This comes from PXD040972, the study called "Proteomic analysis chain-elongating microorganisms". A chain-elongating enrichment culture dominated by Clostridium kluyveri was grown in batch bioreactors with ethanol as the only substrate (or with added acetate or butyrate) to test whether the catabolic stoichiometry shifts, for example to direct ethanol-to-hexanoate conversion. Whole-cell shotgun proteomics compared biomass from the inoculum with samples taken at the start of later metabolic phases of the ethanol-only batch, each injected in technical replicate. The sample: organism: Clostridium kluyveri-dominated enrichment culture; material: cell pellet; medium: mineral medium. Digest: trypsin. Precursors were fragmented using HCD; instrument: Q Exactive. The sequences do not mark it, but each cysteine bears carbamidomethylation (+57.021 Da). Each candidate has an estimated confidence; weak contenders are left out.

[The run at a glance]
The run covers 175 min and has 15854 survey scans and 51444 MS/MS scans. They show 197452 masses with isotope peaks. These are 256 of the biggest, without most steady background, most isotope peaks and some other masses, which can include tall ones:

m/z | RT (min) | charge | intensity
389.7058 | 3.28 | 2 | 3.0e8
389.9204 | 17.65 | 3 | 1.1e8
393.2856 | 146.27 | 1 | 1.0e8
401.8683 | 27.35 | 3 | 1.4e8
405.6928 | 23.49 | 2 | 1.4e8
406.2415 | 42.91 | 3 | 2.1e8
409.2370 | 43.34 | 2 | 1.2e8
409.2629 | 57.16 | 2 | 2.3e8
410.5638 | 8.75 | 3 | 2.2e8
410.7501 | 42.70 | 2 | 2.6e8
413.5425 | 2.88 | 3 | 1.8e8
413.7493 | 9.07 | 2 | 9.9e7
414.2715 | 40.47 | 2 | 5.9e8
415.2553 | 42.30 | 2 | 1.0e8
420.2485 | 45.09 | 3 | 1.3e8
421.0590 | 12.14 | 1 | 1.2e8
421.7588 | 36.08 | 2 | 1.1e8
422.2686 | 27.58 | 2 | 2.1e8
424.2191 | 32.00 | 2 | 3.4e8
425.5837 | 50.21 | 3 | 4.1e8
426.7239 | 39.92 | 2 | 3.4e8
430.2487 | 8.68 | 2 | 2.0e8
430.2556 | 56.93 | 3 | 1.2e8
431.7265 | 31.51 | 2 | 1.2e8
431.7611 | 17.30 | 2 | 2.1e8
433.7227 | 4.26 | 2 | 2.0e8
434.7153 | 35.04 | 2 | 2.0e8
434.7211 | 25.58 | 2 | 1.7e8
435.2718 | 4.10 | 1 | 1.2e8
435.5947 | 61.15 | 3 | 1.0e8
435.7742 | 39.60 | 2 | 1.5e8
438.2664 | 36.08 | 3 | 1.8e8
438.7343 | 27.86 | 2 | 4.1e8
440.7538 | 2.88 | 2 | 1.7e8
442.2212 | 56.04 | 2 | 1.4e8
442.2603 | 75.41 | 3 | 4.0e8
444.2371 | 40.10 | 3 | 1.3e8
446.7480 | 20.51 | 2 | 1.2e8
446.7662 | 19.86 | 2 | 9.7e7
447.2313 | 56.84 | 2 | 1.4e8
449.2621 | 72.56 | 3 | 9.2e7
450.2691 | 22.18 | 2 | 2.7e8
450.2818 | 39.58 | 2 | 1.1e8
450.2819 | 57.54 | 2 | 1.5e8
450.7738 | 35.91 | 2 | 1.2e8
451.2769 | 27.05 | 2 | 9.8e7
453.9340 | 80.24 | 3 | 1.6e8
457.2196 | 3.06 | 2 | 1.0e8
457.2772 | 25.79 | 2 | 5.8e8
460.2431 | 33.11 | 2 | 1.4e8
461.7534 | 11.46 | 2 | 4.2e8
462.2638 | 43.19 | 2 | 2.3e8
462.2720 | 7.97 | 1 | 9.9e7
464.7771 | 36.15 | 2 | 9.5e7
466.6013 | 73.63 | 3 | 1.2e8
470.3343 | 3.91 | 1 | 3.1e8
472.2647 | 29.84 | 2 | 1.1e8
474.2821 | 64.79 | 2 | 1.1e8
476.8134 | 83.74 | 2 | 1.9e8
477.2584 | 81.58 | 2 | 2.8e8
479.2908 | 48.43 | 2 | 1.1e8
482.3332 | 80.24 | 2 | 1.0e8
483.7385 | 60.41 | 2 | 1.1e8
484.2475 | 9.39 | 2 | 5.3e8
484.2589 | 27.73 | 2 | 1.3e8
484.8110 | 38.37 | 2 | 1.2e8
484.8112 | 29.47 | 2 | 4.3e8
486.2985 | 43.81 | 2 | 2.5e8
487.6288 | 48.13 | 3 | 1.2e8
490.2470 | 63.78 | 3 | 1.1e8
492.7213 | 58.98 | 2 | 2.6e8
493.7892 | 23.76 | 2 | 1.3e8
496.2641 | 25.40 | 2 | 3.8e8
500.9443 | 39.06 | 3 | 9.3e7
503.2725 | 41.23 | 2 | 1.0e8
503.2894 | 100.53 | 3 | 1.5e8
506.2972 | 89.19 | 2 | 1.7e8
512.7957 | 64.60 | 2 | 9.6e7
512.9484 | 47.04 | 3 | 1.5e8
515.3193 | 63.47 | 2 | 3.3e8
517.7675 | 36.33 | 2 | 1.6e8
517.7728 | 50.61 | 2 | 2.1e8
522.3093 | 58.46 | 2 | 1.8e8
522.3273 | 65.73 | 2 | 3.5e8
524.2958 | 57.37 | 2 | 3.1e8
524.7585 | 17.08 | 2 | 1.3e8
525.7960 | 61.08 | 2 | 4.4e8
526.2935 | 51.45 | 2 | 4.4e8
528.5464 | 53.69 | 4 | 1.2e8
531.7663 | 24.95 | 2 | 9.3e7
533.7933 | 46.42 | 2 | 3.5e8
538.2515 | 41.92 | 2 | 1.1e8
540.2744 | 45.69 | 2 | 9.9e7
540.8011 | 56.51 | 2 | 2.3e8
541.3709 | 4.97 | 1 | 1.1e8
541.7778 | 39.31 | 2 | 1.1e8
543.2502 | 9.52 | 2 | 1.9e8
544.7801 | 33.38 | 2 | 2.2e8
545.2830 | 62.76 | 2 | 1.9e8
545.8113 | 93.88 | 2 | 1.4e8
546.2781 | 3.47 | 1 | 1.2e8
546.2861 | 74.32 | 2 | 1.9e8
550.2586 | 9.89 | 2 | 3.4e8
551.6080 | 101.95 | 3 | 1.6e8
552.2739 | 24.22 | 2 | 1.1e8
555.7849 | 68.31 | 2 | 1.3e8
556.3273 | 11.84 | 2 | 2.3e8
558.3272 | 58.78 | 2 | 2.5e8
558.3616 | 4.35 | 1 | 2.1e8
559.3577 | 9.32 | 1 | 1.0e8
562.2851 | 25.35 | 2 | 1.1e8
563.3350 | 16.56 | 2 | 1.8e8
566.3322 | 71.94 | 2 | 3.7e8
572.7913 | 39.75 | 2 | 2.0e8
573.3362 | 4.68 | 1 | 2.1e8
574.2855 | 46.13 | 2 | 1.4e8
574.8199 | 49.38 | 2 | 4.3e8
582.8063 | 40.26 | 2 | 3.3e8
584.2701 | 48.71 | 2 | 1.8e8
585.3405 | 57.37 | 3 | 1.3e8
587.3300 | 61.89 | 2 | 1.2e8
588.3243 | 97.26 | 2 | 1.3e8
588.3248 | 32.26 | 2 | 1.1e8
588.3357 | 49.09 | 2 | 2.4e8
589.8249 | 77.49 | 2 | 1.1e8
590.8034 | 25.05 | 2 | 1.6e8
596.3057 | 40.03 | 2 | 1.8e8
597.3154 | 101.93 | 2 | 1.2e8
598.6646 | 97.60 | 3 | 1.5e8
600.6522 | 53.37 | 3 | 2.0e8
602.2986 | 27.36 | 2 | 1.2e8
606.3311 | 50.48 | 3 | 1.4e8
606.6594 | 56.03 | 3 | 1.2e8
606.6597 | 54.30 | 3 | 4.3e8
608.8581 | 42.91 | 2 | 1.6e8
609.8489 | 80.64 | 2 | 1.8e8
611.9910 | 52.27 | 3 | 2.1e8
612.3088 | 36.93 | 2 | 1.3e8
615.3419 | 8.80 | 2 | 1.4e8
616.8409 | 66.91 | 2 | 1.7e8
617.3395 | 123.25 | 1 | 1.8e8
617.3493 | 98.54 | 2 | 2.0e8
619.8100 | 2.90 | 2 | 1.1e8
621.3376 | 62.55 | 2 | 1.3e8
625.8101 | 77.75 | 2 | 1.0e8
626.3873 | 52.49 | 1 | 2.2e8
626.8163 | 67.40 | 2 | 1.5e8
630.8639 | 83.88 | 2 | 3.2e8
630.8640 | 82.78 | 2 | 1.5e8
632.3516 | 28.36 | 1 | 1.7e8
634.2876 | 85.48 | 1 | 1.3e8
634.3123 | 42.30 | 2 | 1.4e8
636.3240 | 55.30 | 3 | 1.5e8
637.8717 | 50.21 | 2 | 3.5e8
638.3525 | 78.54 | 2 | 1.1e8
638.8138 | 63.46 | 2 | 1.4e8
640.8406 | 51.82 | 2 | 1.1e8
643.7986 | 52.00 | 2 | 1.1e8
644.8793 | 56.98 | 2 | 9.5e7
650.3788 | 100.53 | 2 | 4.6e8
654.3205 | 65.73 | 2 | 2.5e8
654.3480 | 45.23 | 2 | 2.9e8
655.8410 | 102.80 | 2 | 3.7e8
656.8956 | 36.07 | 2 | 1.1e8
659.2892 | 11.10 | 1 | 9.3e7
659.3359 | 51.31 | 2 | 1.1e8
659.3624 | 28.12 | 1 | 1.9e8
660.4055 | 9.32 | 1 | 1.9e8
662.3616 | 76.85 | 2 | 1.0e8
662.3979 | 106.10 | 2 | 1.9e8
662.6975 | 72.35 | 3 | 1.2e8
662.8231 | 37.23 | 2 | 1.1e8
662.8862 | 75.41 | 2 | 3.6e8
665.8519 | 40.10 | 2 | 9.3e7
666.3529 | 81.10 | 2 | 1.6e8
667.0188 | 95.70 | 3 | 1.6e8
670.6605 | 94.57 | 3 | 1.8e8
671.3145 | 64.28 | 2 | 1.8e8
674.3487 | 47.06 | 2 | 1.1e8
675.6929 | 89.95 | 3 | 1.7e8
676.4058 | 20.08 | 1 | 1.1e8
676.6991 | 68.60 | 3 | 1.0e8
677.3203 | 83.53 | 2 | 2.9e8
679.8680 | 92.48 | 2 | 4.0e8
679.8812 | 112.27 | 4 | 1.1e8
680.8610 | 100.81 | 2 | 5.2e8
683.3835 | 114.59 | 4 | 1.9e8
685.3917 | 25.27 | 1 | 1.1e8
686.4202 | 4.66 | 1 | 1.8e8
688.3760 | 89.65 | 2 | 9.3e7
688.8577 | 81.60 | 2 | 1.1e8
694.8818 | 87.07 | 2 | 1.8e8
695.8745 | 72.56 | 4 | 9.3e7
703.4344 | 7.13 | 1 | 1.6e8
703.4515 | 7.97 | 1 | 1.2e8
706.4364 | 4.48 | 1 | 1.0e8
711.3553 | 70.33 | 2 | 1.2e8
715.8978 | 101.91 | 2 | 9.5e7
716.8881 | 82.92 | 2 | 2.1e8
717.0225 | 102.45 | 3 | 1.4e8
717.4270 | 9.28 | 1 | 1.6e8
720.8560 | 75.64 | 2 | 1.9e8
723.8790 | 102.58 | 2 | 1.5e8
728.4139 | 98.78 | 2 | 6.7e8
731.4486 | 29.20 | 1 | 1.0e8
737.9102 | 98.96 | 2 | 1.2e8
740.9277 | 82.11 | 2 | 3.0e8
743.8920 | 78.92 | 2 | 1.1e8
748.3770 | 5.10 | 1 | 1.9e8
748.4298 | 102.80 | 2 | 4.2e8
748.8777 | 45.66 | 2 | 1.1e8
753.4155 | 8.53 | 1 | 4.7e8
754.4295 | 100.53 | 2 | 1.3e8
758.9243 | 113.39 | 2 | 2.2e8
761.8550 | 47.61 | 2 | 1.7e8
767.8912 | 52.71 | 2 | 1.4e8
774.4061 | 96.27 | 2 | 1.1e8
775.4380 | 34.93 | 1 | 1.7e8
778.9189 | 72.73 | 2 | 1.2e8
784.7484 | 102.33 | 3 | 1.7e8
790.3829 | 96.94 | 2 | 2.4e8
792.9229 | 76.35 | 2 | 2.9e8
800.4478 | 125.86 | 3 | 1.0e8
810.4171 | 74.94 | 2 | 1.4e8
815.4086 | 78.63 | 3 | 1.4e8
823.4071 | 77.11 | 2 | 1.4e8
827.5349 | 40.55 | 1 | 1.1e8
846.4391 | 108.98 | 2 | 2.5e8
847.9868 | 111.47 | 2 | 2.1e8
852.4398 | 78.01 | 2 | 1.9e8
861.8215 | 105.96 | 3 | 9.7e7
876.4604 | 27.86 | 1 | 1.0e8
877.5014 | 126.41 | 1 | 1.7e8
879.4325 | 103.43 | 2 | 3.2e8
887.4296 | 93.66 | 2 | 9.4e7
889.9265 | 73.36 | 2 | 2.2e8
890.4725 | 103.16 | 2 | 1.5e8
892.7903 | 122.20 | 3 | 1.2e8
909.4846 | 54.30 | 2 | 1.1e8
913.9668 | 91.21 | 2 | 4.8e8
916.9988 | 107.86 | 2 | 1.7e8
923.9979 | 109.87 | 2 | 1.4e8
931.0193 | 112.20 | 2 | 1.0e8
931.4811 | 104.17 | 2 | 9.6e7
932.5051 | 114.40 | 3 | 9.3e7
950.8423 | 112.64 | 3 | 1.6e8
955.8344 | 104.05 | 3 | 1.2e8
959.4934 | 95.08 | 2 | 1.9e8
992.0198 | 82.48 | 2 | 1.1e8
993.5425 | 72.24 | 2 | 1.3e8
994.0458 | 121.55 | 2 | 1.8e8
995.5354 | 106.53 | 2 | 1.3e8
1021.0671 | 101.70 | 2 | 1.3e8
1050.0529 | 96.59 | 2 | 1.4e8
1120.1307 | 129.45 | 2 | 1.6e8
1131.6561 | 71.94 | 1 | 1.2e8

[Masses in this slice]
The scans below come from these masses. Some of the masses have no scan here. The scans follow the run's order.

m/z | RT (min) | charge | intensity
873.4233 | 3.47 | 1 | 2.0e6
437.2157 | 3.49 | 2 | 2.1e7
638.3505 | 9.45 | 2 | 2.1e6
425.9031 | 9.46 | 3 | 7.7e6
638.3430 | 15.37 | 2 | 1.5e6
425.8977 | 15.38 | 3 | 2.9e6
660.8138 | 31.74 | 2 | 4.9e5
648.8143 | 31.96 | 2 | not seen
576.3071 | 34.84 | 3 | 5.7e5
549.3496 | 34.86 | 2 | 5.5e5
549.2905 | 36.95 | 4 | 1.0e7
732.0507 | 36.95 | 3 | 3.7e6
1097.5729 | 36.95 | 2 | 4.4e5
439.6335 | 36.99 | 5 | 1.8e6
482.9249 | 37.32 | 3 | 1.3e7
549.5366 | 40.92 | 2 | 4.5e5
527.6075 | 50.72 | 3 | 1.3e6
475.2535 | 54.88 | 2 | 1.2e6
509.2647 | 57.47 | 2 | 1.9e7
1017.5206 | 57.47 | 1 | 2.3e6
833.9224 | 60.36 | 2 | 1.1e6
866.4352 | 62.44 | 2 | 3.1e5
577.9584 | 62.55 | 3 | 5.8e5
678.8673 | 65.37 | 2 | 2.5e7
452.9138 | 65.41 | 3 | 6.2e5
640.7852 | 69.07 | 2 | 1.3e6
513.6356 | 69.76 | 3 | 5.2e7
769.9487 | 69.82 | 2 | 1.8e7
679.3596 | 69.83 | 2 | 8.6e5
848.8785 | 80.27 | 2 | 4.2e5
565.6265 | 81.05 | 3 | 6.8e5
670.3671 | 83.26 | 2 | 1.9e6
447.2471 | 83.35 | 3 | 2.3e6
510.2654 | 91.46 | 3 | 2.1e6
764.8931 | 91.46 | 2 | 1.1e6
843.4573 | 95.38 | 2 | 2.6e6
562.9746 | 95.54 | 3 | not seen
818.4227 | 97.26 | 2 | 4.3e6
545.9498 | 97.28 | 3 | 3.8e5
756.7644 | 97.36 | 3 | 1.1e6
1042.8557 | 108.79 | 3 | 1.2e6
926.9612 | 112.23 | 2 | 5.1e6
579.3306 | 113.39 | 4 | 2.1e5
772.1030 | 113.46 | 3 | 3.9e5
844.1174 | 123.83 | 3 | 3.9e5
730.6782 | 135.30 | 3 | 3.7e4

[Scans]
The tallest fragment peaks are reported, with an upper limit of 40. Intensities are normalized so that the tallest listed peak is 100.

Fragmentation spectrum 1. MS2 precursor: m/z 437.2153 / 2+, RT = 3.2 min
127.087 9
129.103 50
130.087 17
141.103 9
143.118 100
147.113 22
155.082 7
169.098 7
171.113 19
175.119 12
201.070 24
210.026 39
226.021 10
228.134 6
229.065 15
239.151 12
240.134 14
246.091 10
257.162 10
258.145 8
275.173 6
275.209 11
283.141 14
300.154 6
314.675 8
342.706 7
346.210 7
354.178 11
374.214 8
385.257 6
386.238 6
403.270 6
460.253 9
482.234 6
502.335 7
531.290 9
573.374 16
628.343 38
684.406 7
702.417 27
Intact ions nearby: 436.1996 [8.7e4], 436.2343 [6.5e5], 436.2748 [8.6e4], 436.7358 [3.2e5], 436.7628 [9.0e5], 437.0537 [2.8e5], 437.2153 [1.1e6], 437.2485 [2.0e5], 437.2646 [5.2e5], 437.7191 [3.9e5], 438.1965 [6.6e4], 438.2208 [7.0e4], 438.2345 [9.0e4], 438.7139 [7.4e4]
Identified fragments: y1 +K 147.113, y2 +Q 275.173, y3 +A 346.210, y4 +N 460.253, y5 +A 531.290, y6 +P 628.343, y6^2 314.675, b2 +MN 246.091, y1-18 129.103, y1-17 130.087, y2-18 257.162, y2-17 258.145, b2-17 229.065, NPA internal 283.141, PANA internal 354.178, PANAQ internal 482.234
Sequence: MNPANAQK
Confidence: firm

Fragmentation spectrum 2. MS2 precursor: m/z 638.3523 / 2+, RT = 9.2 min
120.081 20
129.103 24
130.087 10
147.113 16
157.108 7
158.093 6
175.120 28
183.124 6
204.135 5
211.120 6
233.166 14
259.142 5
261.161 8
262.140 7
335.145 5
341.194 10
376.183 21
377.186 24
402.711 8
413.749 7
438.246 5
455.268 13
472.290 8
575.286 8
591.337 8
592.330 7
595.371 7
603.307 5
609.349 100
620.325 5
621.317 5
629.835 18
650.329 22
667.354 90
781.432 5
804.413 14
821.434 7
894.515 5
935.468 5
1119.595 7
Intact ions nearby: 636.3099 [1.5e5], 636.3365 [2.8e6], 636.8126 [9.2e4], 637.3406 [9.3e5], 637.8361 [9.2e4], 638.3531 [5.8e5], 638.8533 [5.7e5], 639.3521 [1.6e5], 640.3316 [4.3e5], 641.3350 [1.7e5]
Identified fragments: y1 +R 175.120, y4 +PVT 472.290, y5 +H 609.349, y7 +PD 821.434, y8 +N 935.468, y10 +AL 1119.595, b6 667.354, b7 +H 804.413, b7^2 402.711, y1-18 157.108, y1-17 158.093, y2-17 259.142, y5-18 591.337, b2-17 211.120, b4-17 438.246, b6-17 650.329, prec-17^2 629.835
Sequence: RALNPDHPVTR
Confidence: firm

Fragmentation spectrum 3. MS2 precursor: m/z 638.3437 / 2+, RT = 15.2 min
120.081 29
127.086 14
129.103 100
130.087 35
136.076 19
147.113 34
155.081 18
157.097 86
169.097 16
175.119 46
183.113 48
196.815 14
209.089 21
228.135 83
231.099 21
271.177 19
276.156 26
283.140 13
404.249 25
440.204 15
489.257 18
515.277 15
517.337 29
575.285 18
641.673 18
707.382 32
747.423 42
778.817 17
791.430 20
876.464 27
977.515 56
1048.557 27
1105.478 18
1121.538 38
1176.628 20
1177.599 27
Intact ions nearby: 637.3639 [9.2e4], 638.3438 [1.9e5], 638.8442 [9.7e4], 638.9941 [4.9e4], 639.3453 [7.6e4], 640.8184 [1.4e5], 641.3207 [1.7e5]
Identified fragments: y1 +K 147.113, y2 +E 276.156, y3 +K 404.249, y4 +L 517.337, y6 +TE 747.423, y7 +E 876.464, y8 +T 977.515, y8^2 489.257, y9 +A 1048.557, y11 +GA 1176.628, b2 +VG 157.097, b3 +A 228.135, y1-17 130.087, a2 129.103, TE internal 231.099
Sequence: VGAATETELKEK
Confidence: firm

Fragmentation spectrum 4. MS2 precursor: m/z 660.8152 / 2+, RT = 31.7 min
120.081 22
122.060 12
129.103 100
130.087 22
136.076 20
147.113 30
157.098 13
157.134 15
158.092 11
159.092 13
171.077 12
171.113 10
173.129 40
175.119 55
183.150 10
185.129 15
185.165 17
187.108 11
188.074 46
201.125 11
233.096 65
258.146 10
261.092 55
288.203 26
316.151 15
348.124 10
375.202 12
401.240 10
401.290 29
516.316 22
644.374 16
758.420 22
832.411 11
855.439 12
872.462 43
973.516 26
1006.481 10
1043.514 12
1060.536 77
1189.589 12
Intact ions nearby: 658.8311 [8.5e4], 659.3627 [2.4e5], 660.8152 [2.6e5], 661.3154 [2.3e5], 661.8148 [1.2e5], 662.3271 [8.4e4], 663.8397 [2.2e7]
Identified fragments: y1 +R 175.119, y2 +I 288.203, y3 +L 401.290, y4 +D 516.316, y5 +Q 644.374, y6 +N 758.420, y7 +N 872.462, y8 +T 973.516, y9 +S 1060.536, y10 +E 1189.589, b2 +ME 261.092, b3 +S 348.124, y1-17 158.092, y7-17 855.439, y9-17 1043.514, a2 233.096
Sequence: MESTNNQDLIR
Confidence: firm

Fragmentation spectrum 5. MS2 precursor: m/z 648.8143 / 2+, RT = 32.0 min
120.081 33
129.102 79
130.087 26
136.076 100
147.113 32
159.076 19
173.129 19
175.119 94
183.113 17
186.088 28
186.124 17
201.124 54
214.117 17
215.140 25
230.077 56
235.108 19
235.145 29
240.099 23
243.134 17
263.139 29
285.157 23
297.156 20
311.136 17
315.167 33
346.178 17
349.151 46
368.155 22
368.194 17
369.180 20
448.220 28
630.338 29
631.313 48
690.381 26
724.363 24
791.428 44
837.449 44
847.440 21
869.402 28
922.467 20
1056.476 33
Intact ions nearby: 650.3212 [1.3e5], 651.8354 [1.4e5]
Identified fragments: y1 +R 175.119, y5 724.363, y6 +I 837.449, b2 +DN 230.077, Imm-Y 136.076
Sequence: DNMVIYKEER
Confidence: good

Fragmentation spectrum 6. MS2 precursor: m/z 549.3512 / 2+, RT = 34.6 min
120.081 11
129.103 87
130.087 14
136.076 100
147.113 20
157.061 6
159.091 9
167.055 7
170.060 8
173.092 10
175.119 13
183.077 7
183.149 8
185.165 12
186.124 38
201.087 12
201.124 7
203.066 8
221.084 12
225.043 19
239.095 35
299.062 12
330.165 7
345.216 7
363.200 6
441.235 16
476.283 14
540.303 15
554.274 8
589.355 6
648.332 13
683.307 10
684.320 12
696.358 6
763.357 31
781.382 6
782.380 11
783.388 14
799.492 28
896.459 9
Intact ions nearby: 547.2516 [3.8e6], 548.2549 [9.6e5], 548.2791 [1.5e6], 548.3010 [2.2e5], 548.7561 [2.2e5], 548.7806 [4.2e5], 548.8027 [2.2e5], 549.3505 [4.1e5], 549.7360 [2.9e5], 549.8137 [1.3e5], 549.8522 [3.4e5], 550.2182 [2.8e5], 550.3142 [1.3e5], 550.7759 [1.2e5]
Identified fragments: y1 +K 147.113, y5 589.355, y7 +PI 799.492, y1-18 129.103, y1-17 130.087
Sequence: IGKPITEVIK
Confidence: fair

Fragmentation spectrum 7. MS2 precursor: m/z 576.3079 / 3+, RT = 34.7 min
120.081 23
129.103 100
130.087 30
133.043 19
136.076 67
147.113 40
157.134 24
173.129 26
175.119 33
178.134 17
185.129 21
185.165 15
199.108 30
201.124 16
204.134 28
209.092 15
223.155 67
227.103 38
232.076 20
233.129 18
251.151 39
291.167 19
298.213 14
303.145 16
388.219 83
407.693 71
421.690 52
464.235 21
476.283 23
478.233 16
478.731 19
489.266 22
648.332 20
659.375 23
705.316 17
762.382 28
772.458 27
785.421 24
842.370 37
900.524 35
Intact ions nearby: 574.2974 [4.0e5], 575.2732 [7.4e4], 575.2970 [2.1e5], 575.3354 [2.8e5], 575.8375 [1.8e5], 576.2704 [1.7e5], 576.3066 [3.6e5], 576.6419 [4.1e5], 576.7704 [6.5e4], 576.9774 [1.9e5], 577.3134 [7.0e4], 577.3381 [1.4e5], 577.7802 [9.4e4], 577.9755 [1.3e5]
Identified fragments: y1 +K 147.113, y2 +G 204.134, y3 +S 291.167, y4 +P 388.219, y5 +T 489.266, y7 +AV 659.375, y8 +I 772.458, b5 705.316, b6 +H 842.370, b6^2 421.690, b7^2 +I 478.233, y1-18 129.103, y1-17 130.087, b2-17 303.145, IA-28 internal 157.134, VT-28 internal 173.129, IA internal 185.129, TP internal 199.108, VT internal 201.124, HI-28 internal 223.155, HI internal 251.151, IIA internal 298.213, Imm-C(cam) 133.043, Imm-Y 136.076, b7^2 13C 478.731
Sequence: YRPQCHIIAVTPSGK
Confidence: firm

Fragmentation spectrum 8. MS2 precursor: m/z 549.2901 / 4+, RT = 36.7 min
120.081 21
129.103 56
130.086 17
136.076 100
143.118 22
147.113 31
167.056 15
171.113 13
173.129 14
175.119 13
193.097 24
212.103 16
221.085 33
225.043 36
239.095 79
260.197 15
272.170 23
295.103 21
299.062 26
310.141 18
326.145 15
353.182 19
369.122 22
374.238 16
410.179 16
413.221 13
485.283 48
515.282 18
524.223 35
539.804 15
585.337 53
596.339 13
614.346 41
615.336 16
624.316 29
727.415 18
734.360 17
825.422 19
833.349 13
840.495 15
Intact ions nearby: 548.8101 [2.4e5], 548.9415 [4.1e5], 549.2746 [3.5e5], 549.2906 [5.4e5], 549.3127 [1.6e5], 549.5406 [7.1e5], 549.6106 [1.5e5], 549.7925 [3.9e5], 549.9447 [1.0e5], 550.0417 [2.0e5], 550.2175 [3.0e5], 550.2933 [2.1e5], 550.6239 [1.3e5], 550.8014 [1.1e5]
Identified fragments: y1 +K 147.113, y2 +L 260.197, y3 +N 374.238, y12^2 624.316, y14^2 +GY 734.360, b5 515.282, b6 +V 614.346, y1-18 129.103, y1-17 130.086, b6-18 596.339, Imm-Y 136.076
Sequence: DKTVAVLGYGSQGHAHAQNLK
Confidence: good
Probably co-isolated: GSHQNPPDLNPNNLK, 3+, precursor 548.94. Ions: b4 410.179, b5 524.223, y5 585.337, b8 833.349

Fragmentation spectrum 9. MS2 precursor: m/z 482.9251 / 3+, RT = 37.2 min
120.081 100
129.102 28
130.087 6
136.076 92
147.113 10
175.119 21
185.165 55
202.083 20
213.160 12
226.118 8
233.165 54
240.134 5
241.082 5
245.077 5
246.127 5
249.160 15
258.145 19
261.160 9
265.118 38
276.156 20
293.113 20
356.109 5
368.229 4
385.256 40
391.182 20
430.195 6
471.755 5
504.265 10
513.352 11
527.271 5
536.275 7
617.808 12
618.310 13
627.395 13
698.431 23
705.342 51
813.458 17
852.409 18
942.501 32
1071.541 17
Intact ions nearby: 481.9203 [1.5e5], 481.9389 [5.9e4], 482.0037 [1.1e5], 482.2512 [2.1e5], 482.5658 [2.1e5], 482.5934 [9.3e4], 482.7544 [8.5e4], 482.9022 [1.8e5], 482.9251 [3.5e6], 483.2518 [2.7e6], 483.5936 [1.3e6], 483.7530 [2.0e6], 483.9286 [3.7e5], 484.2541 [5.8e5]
Identified fragments: no assignments
Sequence: not identified

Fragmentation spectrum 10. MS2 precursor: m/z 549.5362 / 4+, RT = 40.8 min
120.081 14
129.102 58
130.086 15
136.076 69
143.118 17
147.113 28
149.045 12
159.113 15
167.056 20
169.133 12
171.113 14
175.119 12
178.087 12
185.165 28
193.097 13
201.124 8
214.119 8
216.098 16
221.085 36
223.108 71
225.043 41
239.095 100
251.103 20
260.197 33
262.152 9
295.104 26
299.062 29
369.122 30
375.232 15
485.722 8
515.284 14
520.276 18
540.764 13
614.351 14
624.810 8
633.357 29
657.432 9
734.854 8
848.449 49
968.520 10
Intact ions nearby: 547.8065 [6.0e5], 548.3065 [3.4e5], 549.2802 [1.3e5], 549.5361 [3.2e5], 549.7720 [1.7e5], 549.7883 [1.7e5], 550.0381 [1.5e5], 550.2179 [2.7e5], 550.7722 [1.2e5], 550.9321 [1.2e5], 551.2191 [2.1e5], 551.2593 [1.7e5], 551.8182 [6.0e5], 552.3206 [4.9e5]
Relative to scan 8, this peptide measures about 0.98 Da heavier. Recurring here: that scan's b5, b6, y1 and y2. Moved by the same mass, divided by the ion's charge: scan 8's y12^2 to 624.810, y14^2 to 734.854.
Identified fragments: y1 +K 147.113, y2 +L 260.197, y12^2 624.810, y14^2 +GY 734.854, b5 515.284, b6 +V 614.351, y1-18 129.102, y1-17 130.086, Imm-Y 136.076
Sequence: DKTVAVLGYGSQGHAHAQN(deam)LK
Confidence: fair
Could also be: DKTVAVLGYGSQ(deam)GHAHAQNLK, speculative
The doubt is over which residue is modified.

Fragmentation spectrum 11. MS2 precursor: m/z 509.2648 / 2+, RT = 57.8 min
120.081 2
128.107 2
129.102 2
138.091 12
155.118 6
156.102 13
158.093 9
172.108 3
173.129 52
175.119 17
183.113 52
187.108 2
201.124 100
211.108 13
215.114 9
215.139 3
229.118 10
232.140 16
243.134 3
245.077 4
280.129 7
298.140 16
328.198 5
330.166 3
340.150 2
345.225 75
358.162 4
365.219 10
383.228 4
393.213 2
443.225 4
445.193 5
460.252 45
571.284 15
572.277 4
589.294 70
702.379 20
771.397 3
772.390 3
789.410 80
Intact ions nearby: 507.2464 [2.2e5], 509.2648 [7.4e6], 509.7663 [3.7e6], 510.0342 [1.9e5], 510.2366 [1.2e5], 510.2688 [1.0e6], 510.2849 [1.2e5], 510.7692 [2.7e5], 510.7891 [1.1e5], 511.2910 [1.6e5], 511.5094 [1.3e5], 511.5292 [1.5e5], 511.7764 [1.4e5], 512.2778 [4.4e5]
Identified fragments: y1 +R 175.119, y2 +G 232.140, y3 +L 345.225, y4 +D 460.252, y5 +E 589.294, y6 +L 702.379, y7 +S 789.410, b2 +EV 229.118, y1-17 158.093, y2-17 215.114, y3-17 328.198, y4-17 443.225, y5-18 571.284, y7-18 771.397, y7-17 772.390, b2-18 211.108, b3-18 298.140, a2 201.124, VS internal 187.108, LE-28 internal 215.139, LE internal 243.134, ED internal 245.077, SLE internal 330.166, LED-18 internal 340.150, LED internal 358.162, SLED internal 445.193
Sequence: EVSLEDLGR
Confidence: firm

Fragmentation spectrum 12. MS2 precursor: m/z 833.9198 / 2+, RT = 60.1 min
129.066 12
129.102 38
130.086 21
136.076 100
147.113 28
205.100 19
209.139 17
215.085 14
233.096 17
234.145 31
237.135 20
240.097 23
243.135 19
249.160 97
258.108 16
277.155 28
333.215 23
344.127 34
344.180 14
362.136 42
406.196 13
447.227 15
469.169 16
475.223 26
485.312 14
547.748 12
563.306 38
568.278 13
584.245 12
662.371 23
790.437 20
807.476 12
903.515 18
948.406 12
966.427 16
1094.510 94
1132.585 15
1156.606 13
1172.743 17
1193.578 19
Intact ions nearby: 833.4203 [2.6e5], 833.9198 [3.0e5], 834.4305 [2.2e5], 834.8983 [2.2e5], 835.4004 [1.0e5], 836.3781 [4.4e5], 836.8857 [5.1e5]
Identified fragments: y1 +K 147.113, y2 +S 234.145, y3 +V 333.215, y5 +TE 563.306, y6 +V 662.371, y7 +Q 790.437, y8 +I 903.515, y10 +ND 1132.585, b2 +YL 277.155, b3 +E 406.196, y1-18 129.102, y1-17 130.086, a2 249.160, EQ-18 internal 240.097, LE internal 243.135, EQ internal 258.108, Imm-Y 136.076
Sequence: YLEQNDIQVTEVSK picked at isotope +1
Confidence: firm

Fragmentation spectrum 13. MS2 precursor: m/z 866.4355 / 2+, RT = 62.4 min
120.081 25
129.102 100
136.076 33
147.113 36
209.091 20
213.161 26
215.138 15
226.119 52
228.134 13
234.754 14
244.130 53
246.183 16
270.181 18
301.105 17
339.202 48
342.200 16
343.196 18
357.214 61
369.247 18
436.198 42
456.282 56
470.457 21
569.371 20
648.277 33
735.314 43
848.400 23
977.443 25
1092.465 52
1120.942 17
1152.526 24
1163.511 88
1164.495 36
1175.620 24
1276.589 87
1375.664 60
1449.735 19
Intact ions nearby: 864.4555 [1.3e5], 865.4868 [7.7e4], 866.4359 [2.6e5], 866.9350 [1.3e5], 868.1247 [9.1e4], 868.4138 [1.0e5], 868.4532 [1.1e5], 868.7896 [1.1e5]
Identified fragments: y3 +TCR 436.198, y5 +PD 648.277, y6 +S 735.314, y7 +I 848.400, y8 +E 977.443, y9 +D 1092.465, y10 +A 1163.511, y11 +L 1276.589, y12 +V 1375.664, b2 +DK 244.130, b3 +I 357.214, b4 +V 456.282, b5 +L 569.371, b2-18 226.119, b3-18 339.202, IV internal 213.161
Sequence: DKIVLADEISPDTCR
Confidence: firm

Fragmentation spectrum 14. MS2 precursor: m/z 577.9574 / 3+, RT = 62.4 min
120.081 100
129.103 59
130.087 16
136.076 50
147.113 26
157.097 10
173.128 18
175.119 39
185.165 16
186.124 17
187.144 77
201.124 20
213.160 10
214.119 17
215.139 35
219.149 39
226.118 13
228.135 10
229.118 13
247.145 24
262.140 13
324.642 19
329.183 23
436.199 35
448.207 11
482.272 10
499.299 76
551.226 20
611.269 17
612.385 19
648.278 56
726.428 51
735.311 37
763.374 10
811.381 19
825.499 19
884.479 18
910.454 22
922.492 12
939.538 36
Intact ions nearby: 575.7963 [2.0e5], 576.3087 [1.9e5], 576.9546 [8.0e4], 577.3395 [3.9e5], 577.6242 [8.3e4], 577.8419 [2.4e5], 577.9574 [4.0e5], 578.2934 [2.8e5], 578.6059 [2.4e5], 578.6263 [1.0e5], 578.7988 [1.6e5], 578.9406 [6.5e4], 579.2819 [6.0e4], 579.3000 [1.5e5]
The same neutral mass as scan 13, in a different charge state and at about the same time. Shared peaks include scan 13's y3, y5 and y6.
Identified fragments: y1 +R 175.119, y3 +TC 436.199, y4 +D 551.226, y5 +P 648.278, y5^2 324.642, y6 +S 735.311, b8 884.479, b2-18 226.118
Sequence: DKIVLADEISPDTCR
Confidence: good
Probably co-isolated: VFVSIYGEDK, 2+, precursor 578.80. Ions: y1 147.113, b2 247.145, y2 262.140, y4 448.207, y5 611.269, y7 811.381, y8 910.454

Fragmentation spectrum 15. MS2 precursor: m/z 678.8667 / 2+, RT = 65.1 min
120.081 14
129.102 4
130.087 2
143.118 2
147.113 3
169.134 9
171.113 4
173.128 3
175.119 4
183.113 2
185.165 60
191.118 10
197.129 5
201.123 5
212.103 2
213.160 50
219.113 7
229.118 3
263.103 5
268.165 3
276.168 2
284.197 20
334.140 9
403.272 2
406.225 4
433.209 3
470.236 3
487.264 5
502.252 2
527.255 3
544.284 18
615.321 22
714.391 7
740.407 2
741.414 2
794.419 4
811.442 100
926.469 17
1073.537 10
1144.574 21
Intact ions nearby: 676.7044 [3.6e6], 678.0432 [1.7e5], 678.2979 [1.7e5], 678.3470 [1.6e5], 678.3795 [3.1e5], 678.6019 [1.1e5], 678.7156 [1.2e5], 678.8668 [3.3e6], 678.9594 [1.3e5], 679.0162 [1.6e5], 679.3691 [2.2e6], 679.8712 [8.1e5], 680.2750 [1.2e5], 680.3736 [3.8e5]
Identified fragments: y1 +R 175.119, y2 +T 276.168, y4 +PN 487.264, y5 +G 544.284, y6 +A 615.321, y7 +V 714.391, y8 +P 811.442, y8^2 406.225, y9 +D 926.469, y10 +F 1073.537, y11 +A 1144.574, b2 +IV 213.160, b3 +A 284.197, y4-17 470.236, y5-17 527.255, y8-17 794.419, a2 185.165, VA-28 internal 143.118, PV-28 internal 169.134, VA internal 171.113, AF-28 internal 191.118, PV internal 197.129, PN internal 212.103, AF internal 219.113, FD internal 263.103, PVA internal 268.165, AFD internal 334.140, VAFD internal 433.209, Imm-F 120.081
Sequence: IVAFDPVAGPNTR
Confidence: firm

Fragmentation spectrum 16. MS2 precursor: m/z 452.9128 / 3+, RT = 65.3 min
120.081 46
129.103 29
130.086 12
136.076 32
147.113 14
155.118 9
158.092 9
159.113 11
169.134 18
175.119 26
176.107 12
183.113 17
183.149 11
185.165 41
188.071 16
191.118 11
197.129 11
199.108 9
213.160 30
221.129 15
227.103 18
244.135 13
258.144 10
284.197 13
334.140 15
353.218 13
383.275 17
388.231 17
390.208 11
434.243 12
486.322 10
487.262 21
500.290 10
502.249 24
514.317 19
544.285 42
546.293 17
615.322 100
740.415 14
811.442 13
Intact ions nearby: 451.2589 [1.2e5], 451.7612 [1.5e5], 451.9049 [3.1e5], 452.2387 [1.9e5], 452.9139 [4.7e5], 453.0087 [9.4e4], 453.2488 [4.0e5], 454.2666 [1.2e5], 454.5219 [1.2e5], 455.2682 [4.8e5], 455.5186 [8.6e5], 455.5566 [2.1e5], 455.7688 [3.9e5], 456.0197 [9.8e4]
The same neutral mass as scan 15, at another charge and at about the same time. Recurring here: scan 15's b2, b3, y1, y4, y5, y6 and y8.
Identified fragments: y1 +R 175.119, y3 +NT 390.208, y4 +P 487.262, y4^2 244.135, y5 +G 544.285, y6 +A 615.322, y8 +PV 811.442, b2 +IV 213.160, b3 +A 284.197, b5 +FD 546.293, y1-17 158.092, a2 185.165, PV-28 internal 169.134, PV internal 197.129, AFD internal 334.140, Imm-F 120.081
Sequence: IVAFDPVAGPNTR
Confidence: firm

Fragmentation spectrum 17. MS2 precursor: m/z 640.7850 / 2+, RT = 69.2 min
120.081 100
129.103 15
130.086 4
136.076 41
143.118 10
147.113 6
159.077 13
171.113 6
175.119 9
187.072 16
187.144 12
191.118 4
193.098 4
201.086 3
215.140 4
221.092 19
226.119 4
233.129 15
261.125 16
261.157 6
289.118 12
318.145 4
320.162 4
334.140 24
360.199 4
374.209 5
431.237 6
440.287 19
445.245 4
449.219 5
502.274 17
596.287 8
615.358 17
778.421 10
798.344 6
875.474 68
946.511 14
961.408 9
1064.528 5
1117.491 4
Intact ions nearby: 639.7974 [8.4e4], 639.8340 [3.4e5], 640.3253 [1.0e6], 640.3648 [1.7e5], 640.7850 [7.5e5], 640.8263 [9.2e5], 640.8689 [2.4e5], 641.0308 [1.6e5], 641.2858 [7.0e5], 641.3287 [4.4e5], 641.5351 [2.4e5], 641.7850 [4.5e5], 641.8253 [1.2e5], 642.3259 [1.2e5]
Identified fragments: y1 +K 147.113, y2 +N 261.157, y4 +GM 449.219, y5 +F 596.287, y7 +SD 798.344, y8 +Y 961.408, y10 +GV 1117.491, b2 +YG 221.092, b3 +V 320.162, y1-18 129.103, y1-17 130.086, a2 193.098, Imm-F 120.081, Imm-Y 136.076
Sequence: YGVYSDFGMNK
Confidence: firm

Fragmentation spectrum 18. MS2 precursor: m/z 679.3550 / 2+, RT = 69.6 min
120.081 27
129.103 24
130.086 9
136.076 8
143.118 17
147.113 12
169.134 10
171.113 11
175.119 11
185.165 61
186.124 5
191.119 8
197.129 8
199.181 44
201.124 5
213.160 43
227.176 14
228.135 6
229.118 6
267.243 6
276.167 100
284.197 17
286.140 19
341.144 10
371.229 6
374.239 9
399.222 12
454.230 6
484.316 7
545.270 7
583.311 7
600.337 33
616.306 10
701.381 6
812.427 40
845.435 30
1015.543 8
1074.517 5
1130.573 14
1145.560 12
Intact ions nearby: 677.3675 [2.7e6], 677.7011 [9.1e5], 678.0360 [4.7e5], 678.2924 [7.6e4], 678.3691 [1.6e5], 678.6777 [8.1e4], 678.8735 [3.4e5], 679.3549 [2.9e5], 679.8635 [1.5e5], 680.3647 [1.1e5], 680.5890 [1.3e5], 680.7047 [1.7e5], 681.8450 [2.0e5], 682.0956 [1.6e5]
Against scan 15, this peptide measures about 0.98 Da heavier. Recurring here: that scan's b2, b3, y1 and y2. Moved by the same mass: that scan's y5 to 545.270, y6 to 616.306, y8 to 812.427, y10 to 1074.517, y11 to 1145.560.
Identified fragments: y1 +R 175.119, y2 +T 276.167, y5 +GPN(deam) 545.270, y6 +A 616.306, y8 +PV 812.427, y10 +FD 1074.517, y11 +A 1145.560, b2 +IV 213.160, b3 +A 284.197, a2 185.165, VA-28 internal 143.118, PV-28 internal 169.134, VA internal 171.113, PV internal 197.129, VAG internal 228.135, AGPN(deam) internal 341.144, Imm-F 120.081
Sequence: IVAFDPVAGPN(deam)TR
Confidence: firm

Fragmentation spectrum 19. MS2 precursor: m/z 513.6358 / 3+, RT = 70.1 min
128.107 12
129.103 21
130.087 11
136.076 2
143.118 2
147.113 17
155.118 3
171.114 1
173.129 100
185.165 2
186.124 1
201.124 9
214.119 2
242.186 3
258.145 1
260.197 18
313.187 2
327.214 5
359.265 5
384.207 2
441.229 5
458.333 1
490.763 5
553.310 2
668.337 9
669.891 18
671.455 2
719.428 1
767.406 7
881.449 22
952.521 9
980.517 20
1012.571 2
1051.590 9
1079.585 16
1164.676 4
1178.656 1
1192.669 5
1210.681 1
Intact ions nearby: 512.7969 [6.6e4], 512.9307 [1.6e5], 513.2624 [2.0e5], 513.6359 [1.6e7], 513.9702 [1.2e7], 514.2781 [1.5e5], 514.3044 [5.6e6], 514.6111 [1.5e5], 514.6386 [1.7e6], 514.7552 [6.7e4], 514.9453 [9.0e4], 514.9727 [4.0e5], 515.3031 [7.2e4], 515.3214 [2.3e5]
Identified fragments: y1 +K 147.113, y2 +L 260.197, y3 +V 359.265, y4 +V 458.333, y9 1012.571, y12^2 +GIR 669.891, y13^2 +V 719.428, b2 +TV 201.124, b3 +G 258.145, y1-18 129.103, y1-17 130.087, y2-18 242.186, a2 173.129, GI-28 internal 143.118, GI internal 171.114, VN-28 internal 186.124, VN internal 214.119, VNV internal 313.187, GIR internal 327.214
Sequence: TVGIRPEDVNVVLK
Confidence: firm

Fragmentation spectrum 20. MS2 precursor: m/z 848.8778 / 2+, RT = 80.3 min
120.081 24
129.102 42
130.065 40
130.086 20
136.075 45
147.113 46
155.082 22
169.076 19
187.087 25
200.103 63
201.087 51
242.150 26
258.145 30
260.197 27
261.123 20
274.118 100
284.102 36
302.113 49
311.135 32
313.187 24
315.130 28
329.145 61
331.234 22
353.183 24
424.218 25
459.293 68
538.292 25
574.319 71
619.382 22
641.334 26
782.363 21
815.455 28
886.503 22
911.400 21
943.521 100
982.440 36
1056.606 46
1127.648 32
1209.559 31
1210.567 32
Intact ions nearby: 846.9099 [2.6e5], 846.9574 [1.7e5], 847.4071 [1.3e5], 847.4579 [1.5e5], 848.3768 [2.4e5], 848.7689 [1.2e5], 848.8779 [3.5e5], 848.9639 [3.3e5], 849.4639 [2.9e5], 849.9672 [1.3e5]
Identified fragments: y1 +K 147.113, y4 +YVE 538.292, y6 +ED 782.363, y7 +E 911.400, y8 +A 982.440, y11 +GGL 1209.559, b2 +DW 302.113, y1-18 129.102, y1-17 130.086, y2-18 258.145, b2-18 284.102, a2 274.118, GLA internal 242.150, Imm-Y 136.075, y11 13C 1210.567
Sequence: DWGQGGLAEEDYVEK picked at isotope +1
Confidence: firm

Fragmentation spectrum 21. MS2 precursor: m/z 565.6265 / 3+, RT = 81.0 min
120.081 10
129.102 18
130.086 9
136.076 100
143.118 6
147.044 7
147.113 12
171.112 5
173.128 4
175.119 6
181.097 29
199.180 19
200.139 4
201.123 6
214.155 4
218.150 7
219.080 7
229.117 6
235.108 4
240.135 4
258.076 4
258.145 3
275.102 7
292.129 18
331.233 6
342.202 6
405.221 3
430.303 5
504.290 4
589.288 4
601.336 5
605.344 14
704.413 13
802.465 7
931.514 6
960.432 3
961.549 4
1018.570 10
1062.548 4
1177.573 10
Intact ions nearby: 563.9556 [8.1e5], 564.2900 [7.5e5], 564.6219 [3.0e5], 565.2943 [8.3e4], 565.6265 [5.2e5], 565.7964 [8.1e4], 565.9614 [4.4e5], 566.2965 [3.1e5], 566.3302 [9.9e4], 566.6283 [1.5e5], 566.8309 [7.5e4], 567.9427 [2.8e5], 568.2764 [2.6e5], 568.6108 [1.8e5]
Identified fragments: y1 +K 147.113, y2 +A 218.150, y3 +L 331.233, y4 +V 430.303, y7 +DEK 802.465, y8 +E 931.514, y9 +M 1062.548, y10 +D 1177.573, y10^2 589.288, b2 +YQ 292.129, y1-18 129.102, y1-17 130.086, y2-18 200.139, y2-17 201.123, b2-17 275.102, ID internal 229.117, LID internal 342.202, Imm-Y 136.076
Sequence: YQLIDMEDEKVLAK
Confidence: firm
Probably co-isolated: IGSGLVTVMVR, 2+, precursor 566.33. Ions: b2 171.112, y1 175.119, b3 258.145, y5 605.344, y6 704.413, y9 961.549, y10 1018.570

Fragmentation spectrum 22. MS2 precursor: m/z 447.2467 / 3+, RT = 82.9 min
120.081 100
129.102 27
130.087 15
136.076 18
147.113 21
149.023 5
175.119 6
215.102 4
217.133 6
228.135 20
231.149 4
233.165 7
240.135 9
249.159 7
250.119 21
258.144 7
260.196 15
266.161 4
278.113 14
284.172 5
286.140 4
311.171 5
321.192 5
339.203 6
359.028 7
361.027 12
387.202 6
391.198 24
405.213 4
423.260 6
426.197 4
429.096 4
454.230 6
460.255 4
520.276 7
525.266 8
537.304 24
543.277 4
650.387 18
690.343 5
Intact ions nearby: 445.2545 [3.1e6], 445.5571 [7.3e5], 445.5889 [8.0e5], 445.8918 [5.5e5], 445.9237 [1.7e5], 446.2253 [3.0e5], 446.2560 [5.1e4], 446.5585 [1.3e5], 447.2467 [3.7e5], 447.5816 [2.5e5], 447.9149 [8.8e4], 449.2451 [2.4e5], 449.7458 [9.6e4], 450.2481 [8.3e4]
Identified fragments: y1 +K 147.113, y2 +I 260.196, y3 +Y 423.260, y4 +N 537.304, y5 +L 650.387, b2 +EK 258.144, b5 +VDA 543.277, b6 +F 690.343, y1-18 129.102, y1-17 130.087, y4-17 520.276, b2-18 240.135, b3-18 339.203, b4-18 454.230, b5-18 525.266, VD internal 215.102, LN internal 228.135, NY-28 internal 250.119, NY internal 278.113, VDA internal 286.140, LNY internal 391.198, Imm-F 120.081, Imm-Y 136.076
Sequence: EKVDAFLNYIK
Confidence: firm

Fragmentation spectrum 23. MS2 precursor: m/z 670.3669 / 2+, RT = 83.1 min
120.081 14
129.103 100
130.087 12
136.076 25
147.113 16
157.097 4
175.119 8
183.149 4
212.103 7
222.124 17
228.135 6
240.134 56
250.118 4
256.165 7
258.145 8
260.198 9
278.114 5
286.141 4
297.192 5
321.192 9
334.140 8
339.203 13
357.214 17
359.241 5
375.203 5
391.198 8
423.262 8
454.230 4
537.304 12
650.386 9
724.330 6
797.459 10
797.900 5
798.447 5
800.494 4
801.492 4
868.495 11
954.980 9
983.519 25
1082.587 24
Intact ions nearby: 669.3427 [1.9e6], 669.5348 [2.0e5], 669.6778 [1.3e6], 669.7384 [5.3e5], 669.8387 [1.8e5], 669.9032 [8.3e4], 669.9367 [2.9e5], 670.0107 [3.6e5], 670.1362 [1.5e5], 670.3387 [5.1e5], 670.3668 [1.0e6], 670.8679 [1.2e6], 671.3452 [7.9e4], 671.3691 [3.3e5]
The same neutral mass as scan 22, in a different charge state and at about the same time. The peaks in common include scan 22's b2, y1, y2, y3, y4 and y5.
Identified fragments: y1 +K 147.113, y2 +I 260.198, y3 +Y 423.262, y4 +N 537.304, y5 +L 650.386, y6 +F 797.459, y7 +A 868.495, y8 +D 983.519, y9 +V 1082.587, b2 +EK 258.145, b3 +V 357.214, y1-18 129.103, y1-17 130.087, b2-18 240.134, b3-18 339.203, b4-18 454.230, LN internal 228.135, NY-28 internal 250.118, NY internal 278.114, VDA internal 286.141, DAF internal 334.140, FLN internal 375.203, LNY internal 391.198, Imm-F 120.081, Imm-Y 136.076
Sequence: EKVDAFLNYIK
Confidence: firm

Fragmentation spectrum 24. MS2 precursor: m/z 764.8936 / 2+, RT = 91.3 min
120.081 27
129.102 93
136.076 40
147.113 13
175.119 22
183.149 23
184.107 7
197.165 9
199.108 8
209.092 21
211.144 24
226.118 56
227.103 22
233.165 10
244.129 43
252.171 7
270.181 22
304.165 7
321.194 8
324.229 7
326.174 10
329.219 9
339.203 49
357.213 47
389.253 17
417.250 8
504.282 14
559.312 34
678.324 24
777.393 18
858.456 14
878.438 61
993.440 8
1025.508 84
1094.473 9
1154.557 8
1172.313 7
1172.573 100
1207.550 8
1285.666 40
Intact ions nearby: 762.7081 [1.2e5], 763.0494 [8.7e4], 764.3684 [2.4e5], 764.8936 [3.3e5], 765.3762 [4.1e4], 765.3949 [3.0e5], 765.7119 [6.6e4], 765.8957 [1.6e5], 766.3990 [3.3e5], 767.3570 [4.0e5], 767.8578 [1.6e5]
Identified fragments: y1 +R 175.119, y3 +IT 389.253, y5 +CE 678.324, y6 +V 777.393, y7 +T 878.438, y8 +F 1025.508, y9 +F 1172.573, y10 +L 1285.666, b2 +DK 244.129, b3 +L 357.213, b4 +F 504.282, y9-18 1154.557, b2-18 226.118, b2-17 227.103, b3-18 339.203, a3 329.219, Imm-F 120.081
Sequence: DKLFFTVCEITR
Confidence: firm

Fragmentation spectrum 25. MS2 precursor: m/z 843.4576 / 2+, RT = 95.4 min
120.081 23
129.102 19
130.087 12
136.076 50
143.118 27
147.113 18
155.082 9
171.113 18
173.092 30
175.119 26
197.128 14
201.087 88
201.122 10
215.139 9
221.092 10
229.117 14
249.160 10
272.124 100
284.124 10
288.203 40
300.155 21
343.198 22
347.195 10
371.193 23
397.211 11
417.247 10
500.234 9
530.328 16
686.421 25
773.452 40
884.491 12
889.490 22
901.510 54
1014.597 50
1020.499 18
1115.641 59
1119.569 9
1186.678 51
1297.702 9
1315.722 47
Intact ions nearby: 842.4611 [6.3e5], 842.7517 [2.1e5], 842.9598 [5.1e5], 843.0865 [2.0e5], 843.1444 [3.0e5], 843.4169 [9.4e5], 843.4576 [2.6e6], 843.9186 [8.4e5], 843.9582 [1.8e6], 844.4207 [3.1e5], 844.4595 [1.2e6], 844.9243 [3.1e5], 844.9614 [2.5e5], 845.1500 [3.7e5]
Identified fragments: y1 +R 175.119, y2 +I 288.203, y3 +E 417.247, y4 +L 530.328, y6 +GV 686.421, y7 +S 773.452, y8 +Q 901.510, y9 +L 1014.597, y10 +T 1115.641, y11 +A 1186.678, y12 +E 1315.722, b2 +AE 201.087, b3 +A 272.124, b4 +V 371.193, b5 +E 500.234, y8-17 884.491, y12-18 1297.702, a2 173.092, a4 343.198, AV-28 internal 143.118, AV internal 171.113, TL-18 internal 197.128, VE-28 internal 201.122, TL internal 215.139, VE internal 229.117, EAV internal 300.155
Sequence: AEAVEATLQSGVLEIR
Confidence: firm

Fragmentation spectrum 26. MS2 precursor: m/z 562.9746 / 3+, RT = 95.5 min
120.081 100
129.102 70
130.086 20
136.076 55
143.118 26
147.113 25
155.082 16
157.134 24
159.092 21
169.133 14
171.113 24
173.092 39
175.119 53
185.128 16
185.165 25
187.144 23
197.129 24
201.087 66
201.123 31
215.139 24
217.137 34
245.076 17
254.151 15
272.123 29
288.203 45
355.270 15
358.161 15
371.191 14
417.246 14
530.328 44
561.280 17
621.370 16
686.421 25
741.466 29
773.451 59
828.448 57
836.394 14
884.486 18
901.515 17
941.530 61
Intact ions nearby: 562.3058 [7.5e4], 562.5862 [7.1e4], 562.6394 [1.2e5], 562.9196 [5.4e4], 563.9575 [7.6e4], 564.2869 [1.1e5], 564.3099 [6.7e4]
Identified fragments: y1 +R 175.119, y2 +I 288.203, y3 +E 417.246, y4 +L 530.328, y6 +GV 686.421, y7 +S 773.451, y8 +Q 901.515, b2 +AE 201.087, b3 +A 272.123, b4 +V 371.191, y8-17 884.486, a2 173.092
Sequence: AEAVEATLQSGVLEIR picked at isotope +1
Confidence: firm

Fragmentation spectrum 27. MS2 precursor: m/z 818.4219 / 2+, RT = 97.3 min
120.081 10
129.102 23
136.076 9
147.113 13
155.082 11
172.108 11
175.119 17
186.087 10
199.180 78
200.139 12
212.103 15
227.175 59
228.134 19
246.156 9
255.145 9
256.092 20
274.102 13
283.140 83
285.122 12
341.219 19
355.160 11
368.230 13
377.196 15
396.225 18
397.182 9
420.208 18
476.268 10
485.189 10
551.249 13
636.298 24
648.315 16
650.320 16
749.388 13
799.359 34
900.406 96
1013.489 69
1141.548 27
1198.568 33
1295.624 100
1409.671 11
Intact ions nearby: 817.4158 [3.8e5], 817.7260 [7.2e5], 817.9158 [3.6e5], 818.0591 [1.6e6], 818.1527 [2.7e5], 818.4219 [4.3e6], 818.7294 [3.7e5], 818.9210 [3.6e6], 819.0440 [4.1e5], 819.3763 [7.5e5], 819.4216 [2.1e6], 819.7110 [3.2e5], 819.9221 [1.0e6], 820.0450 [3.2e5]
Identified fragments: y1 +R 175.119, y2 +A 246.156, y6 799.359, y7 +T 900.406, y8 +I 1013.489, y9 +Q 1141.548, y10 +G 1198.568, y11 +P 1295.624, y11^2 648.315, y12 +N 1409.671, b2 +LL 227.175, b3 +N 341.219, a2 199.180, PG internal 155.082, GQ internal 186.087, LN-28 internal 200.139, NP internal 212.103, LN internal 228.134, PGQ internal 283.140, PGQI internal 396.225, NPGQ internal 397.182, Imm-F 120.081
Sequence: LLNPGQITFCVM(ox)AR
Confidence: firm

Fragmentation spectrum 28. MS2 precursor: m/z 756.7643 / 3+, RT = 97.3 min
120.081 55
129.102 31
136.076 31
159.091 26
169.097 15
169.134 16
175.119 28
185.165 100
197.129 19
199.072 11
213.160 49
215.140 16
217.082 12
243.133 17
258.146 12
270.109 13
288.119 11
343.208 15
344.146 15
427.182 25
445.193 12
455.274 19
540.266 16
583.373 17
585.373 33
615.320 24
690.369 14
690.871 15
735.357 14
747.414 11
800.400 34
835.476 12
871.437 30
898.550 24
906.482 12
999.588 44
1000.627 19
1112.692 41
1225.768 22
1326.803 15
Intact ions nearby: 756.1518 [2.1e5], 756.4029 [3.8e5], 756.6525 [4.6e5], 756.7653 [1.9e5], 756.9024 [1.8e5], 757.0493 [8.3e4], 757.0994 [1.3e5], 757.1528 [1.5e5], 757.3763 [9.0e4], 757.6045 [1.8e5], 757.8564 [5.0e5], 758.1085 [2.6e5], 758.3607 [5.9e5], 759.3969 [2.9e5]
Identified fragments: y1 +R 175.119, y5 585.373, y8 +GQK 898.550, y9 +T 999.588, y10 +I 1112.692, y11 +I 1225.768, y12 +T 1326.803, y15^2 +N(deam)DL 835.476, b2 +VL 213.160, a2 185.165, SAV internal 258.146, ESA-18 internal 270.109, ESA internal 288.119, N(deam)DL internal 344.146, N(deam)DLT internal 445.193
Sequence: VLESAVN(deam)DLTIITGQKPVLTR
Confidence: good

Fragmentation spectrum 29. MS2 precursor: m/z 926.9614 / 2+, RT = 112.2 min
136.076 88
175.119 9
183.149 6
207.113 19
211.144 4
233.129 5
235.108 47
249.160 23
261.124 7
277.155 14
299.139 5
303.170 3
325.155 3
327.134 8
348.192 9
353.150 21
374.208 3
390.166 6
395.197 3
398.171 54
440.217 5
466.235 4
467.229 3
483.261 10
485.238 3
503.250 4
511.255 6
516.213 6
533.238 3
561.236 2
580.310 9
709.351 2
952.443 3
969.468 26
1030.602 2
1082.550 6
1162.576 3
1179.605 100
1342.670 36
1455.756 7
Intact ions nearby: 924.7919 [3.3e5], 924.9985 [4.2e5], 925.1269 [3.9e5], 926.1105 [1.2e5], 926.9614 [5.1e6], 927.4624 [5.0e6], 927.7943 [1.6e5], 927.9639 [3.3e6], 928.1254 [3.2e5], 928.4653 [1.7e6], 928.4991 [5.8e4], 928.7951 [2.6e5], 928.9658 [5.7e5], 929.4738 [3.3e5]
Identified fragments: y1 +R 175.119, y3 +YE 467.229, y4 +L 580.310, y5 +E 709.351, y7 +PY 969.468, y7^2 485.238, y8 +L 1082.550, y9 +P 1179.605, y10 +Y 1342.670, y11 +I 1455.756, b2 +YA 235.108, b3 +Y 398.171, b4 +I 511.255, y7-17 952.443, y9-17 1162.576, a2 207.113, a4 483.261, PL-28 internal 183.149, PL internal 211.144, YP-28 internal 233.129, YI-28 internal 249.160, YP internal 261.124, YI internal 277.155, AYI internal 348.192, IYP internal 374.208, PYE internal 390.166, YIY internal 440.217, LPYE internal 503.250, Imm-Y 136.076
Sequence: YAYIYPLPYELYER
Confidence: firm

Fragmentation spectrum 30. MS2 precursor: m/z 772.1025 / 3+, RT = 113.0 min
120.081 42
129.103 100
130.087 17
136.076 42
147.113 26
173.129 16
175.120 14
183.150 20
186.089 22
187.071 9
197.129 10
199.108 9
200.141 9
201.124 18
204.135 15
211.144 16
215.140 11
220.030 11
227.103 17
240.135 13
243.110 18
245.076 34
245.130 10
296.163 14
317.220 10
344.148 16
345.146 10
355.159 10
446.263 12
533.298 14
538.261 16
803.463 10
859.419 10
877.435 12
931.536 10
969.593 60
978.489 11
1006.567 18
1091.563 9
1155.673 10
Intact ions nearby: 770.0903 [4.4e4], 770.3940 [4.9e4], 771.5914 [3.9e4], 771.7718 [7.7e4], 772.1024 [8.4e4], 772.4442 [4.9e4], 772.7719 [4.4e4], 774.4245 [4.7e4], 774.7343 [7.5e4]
Identified fragments: y1 +K 147.113, y2 +G 204.135, y4 +LE 446.263, y5 +S 533.298, y9 969.593, b2 +ED 245.076, b3 +V 344.148, b7 877.435, y1-18 129.103, y1-17 130.087, b7-18 859.419, Imm-Y 136.076
Sequence: EDVLEKYPEIKPILLSLEGK picked at isotope +1
Confidence: good

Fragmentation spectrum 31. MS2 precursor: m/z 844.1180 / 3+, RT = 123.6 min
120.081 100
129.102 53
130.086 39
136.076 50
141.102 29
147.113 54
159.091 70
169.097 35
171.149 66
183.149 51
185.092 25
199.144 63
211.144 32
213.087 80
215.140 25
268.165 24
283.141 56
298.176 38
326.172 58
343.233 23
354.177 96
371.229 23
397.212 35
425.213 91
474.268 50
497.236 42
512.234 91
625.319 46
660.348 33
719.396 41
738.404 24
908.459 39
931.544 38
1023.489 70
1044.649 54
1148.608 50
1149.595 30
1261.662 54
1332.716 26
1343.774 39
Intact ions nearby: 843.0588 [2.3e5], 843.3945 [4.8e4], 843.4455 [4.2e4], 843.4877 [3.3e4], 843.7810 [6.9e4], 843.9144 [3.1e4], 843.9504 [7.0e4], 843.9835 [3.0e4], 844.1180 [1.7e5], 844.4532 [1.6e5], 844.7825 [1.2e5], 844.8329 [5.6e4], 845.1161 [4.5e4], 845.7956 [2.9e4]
Identified fragments: y1 +K 147.113, y4 +NNV 474.268, y5 +W 660.348, y7 +TF 908.459, y8 +D 1023.489, b2 +VV 199.144, y1-18 129.102, y1-17 130.086, a2 171.149, PLG internal 268.165, VTP internal 298.176, VITG internal 371.229, PLGND internal 497.236, Imm-F 120.081, Imm-W 159.091
Sequence: VVITGLGAVTPLGNDVDTFWNNVK picked at isotope +1
Confidence: good

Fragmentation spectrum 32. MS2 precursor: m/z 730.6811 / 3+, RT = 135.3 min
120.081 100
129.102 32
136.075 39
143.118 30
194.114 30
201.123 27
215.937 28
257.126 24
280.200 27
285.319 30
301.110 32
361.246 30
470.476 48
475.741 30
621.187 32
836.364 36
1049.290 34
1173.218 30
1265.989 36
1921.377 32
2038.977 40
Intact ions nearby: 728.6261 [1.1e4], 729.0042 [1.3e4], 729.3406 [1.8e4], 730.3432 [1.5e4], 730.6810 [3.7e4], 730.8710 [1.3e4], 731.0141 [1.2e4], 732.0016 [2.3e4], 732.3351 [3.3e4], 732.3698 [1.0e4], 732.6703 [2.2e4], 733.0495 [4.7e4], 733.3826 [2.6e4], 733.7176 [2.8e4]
Identified fragments: no assignments
Sequence: none found

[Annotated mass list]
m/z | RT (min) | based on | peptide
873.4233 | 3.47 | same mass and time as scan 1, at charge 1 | MNPANAQK
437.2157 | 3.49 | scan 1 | MNPANAQK
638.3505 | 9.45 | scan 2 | RALNPDHPVTR
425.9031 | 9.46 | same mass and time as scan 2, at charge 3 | RALNPDHPVTR
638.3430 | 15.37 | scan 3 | VGAATETELKEK
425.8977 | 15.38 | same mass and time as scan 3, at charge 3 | VGAATETELKEK
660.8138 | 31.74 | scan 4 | MESTNNQDLIR
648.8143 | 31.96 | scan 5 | DNMVIYKEER
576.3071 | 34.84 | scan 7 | YRPQCHIIAVTPSGK
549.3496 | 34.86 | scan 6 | IGKPITEVIK (uncertain)
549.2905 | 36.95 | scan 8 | DKTVAVLGYGSQGHAHAQNLK
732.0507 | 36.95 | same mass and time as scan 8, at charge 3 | DKTVAVLGYGSQGHAHAQNLK
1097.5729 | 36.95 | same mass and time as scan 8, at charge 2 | DKTVAVLGYGSQGHAHAQNLK
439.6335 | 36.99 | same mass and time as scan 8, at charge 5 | DKTVAVLGYGSQGHAHAQNLK
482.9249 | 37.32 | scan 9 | unknown
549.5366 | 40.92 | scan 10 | DKTVAVLGYGSQGHAHAQN(deam)LK (site uncertain)
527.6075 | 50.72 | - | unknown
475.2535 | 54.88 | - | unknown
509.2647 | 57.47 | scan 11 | EVSLEDLGR
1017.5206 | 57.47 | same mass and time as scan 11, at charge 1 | EVSLEDLGR
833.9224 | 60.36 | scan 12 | YLEQNDIQVTEVSK picked at isotope +1
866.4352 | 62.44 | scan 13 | DKIVLADEISPDTCR
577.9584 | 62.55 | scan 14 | DKIVLADEISPDTCR
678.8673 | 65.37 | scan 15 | IVAFDPVAGPNTR
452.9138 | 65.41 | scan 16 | IVAFDPVAGPNTR
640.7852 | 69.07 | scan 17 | YGVYSDFGMNK
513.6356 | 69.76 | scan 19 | TVGIRPEDVNVVLK
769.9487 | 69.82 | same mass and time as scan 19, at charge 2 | TVGIRPEDVNVVLK
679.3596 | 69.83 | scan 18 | IVAFDPVAGPN(deam)TR
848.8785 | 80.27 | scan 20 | DWGQGGLAEEDYVEK picked at isotope +1
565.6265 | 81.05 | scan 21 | YQLIDMEDEKVLAK
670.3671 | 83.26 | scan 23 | EKVDAFLNYIK
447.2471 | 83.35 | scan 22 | EKVDAFLNYIK
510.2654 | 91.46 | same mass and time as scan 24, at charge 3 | DKLFFTVCEITR
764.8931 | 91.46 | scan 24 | DKLFFTVCEITR
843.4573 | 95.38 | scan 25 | AEAVEATLQSGVLEIR
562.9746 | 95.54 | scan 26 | AEAVEATLQSGVLEIR picked at isotope +1
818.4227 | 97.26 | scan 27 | LLNPGQITFCVM(ox)AR
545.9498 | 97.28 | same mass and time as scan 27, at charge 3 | LLNPGQITFCVM(ox)AR
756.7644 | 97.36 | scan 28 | VLESAVN(deam)DLTIITGQKPVLTR
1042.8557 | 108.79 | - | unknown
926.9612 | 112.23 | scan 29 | YAYIYPLPYELYER
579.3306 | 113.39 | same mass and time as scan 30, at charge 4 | EDVLEKYPEIKPILLSLEGK picked at isotope +1
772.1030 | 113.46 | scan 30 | EDVLEKYPEIKPILLSLEGK picked at isotope +1
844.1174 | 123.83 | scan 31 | VVITGLGAVTPLGNDVDTFWNNVK picked at isotope +1
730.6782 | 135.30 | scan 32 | unknown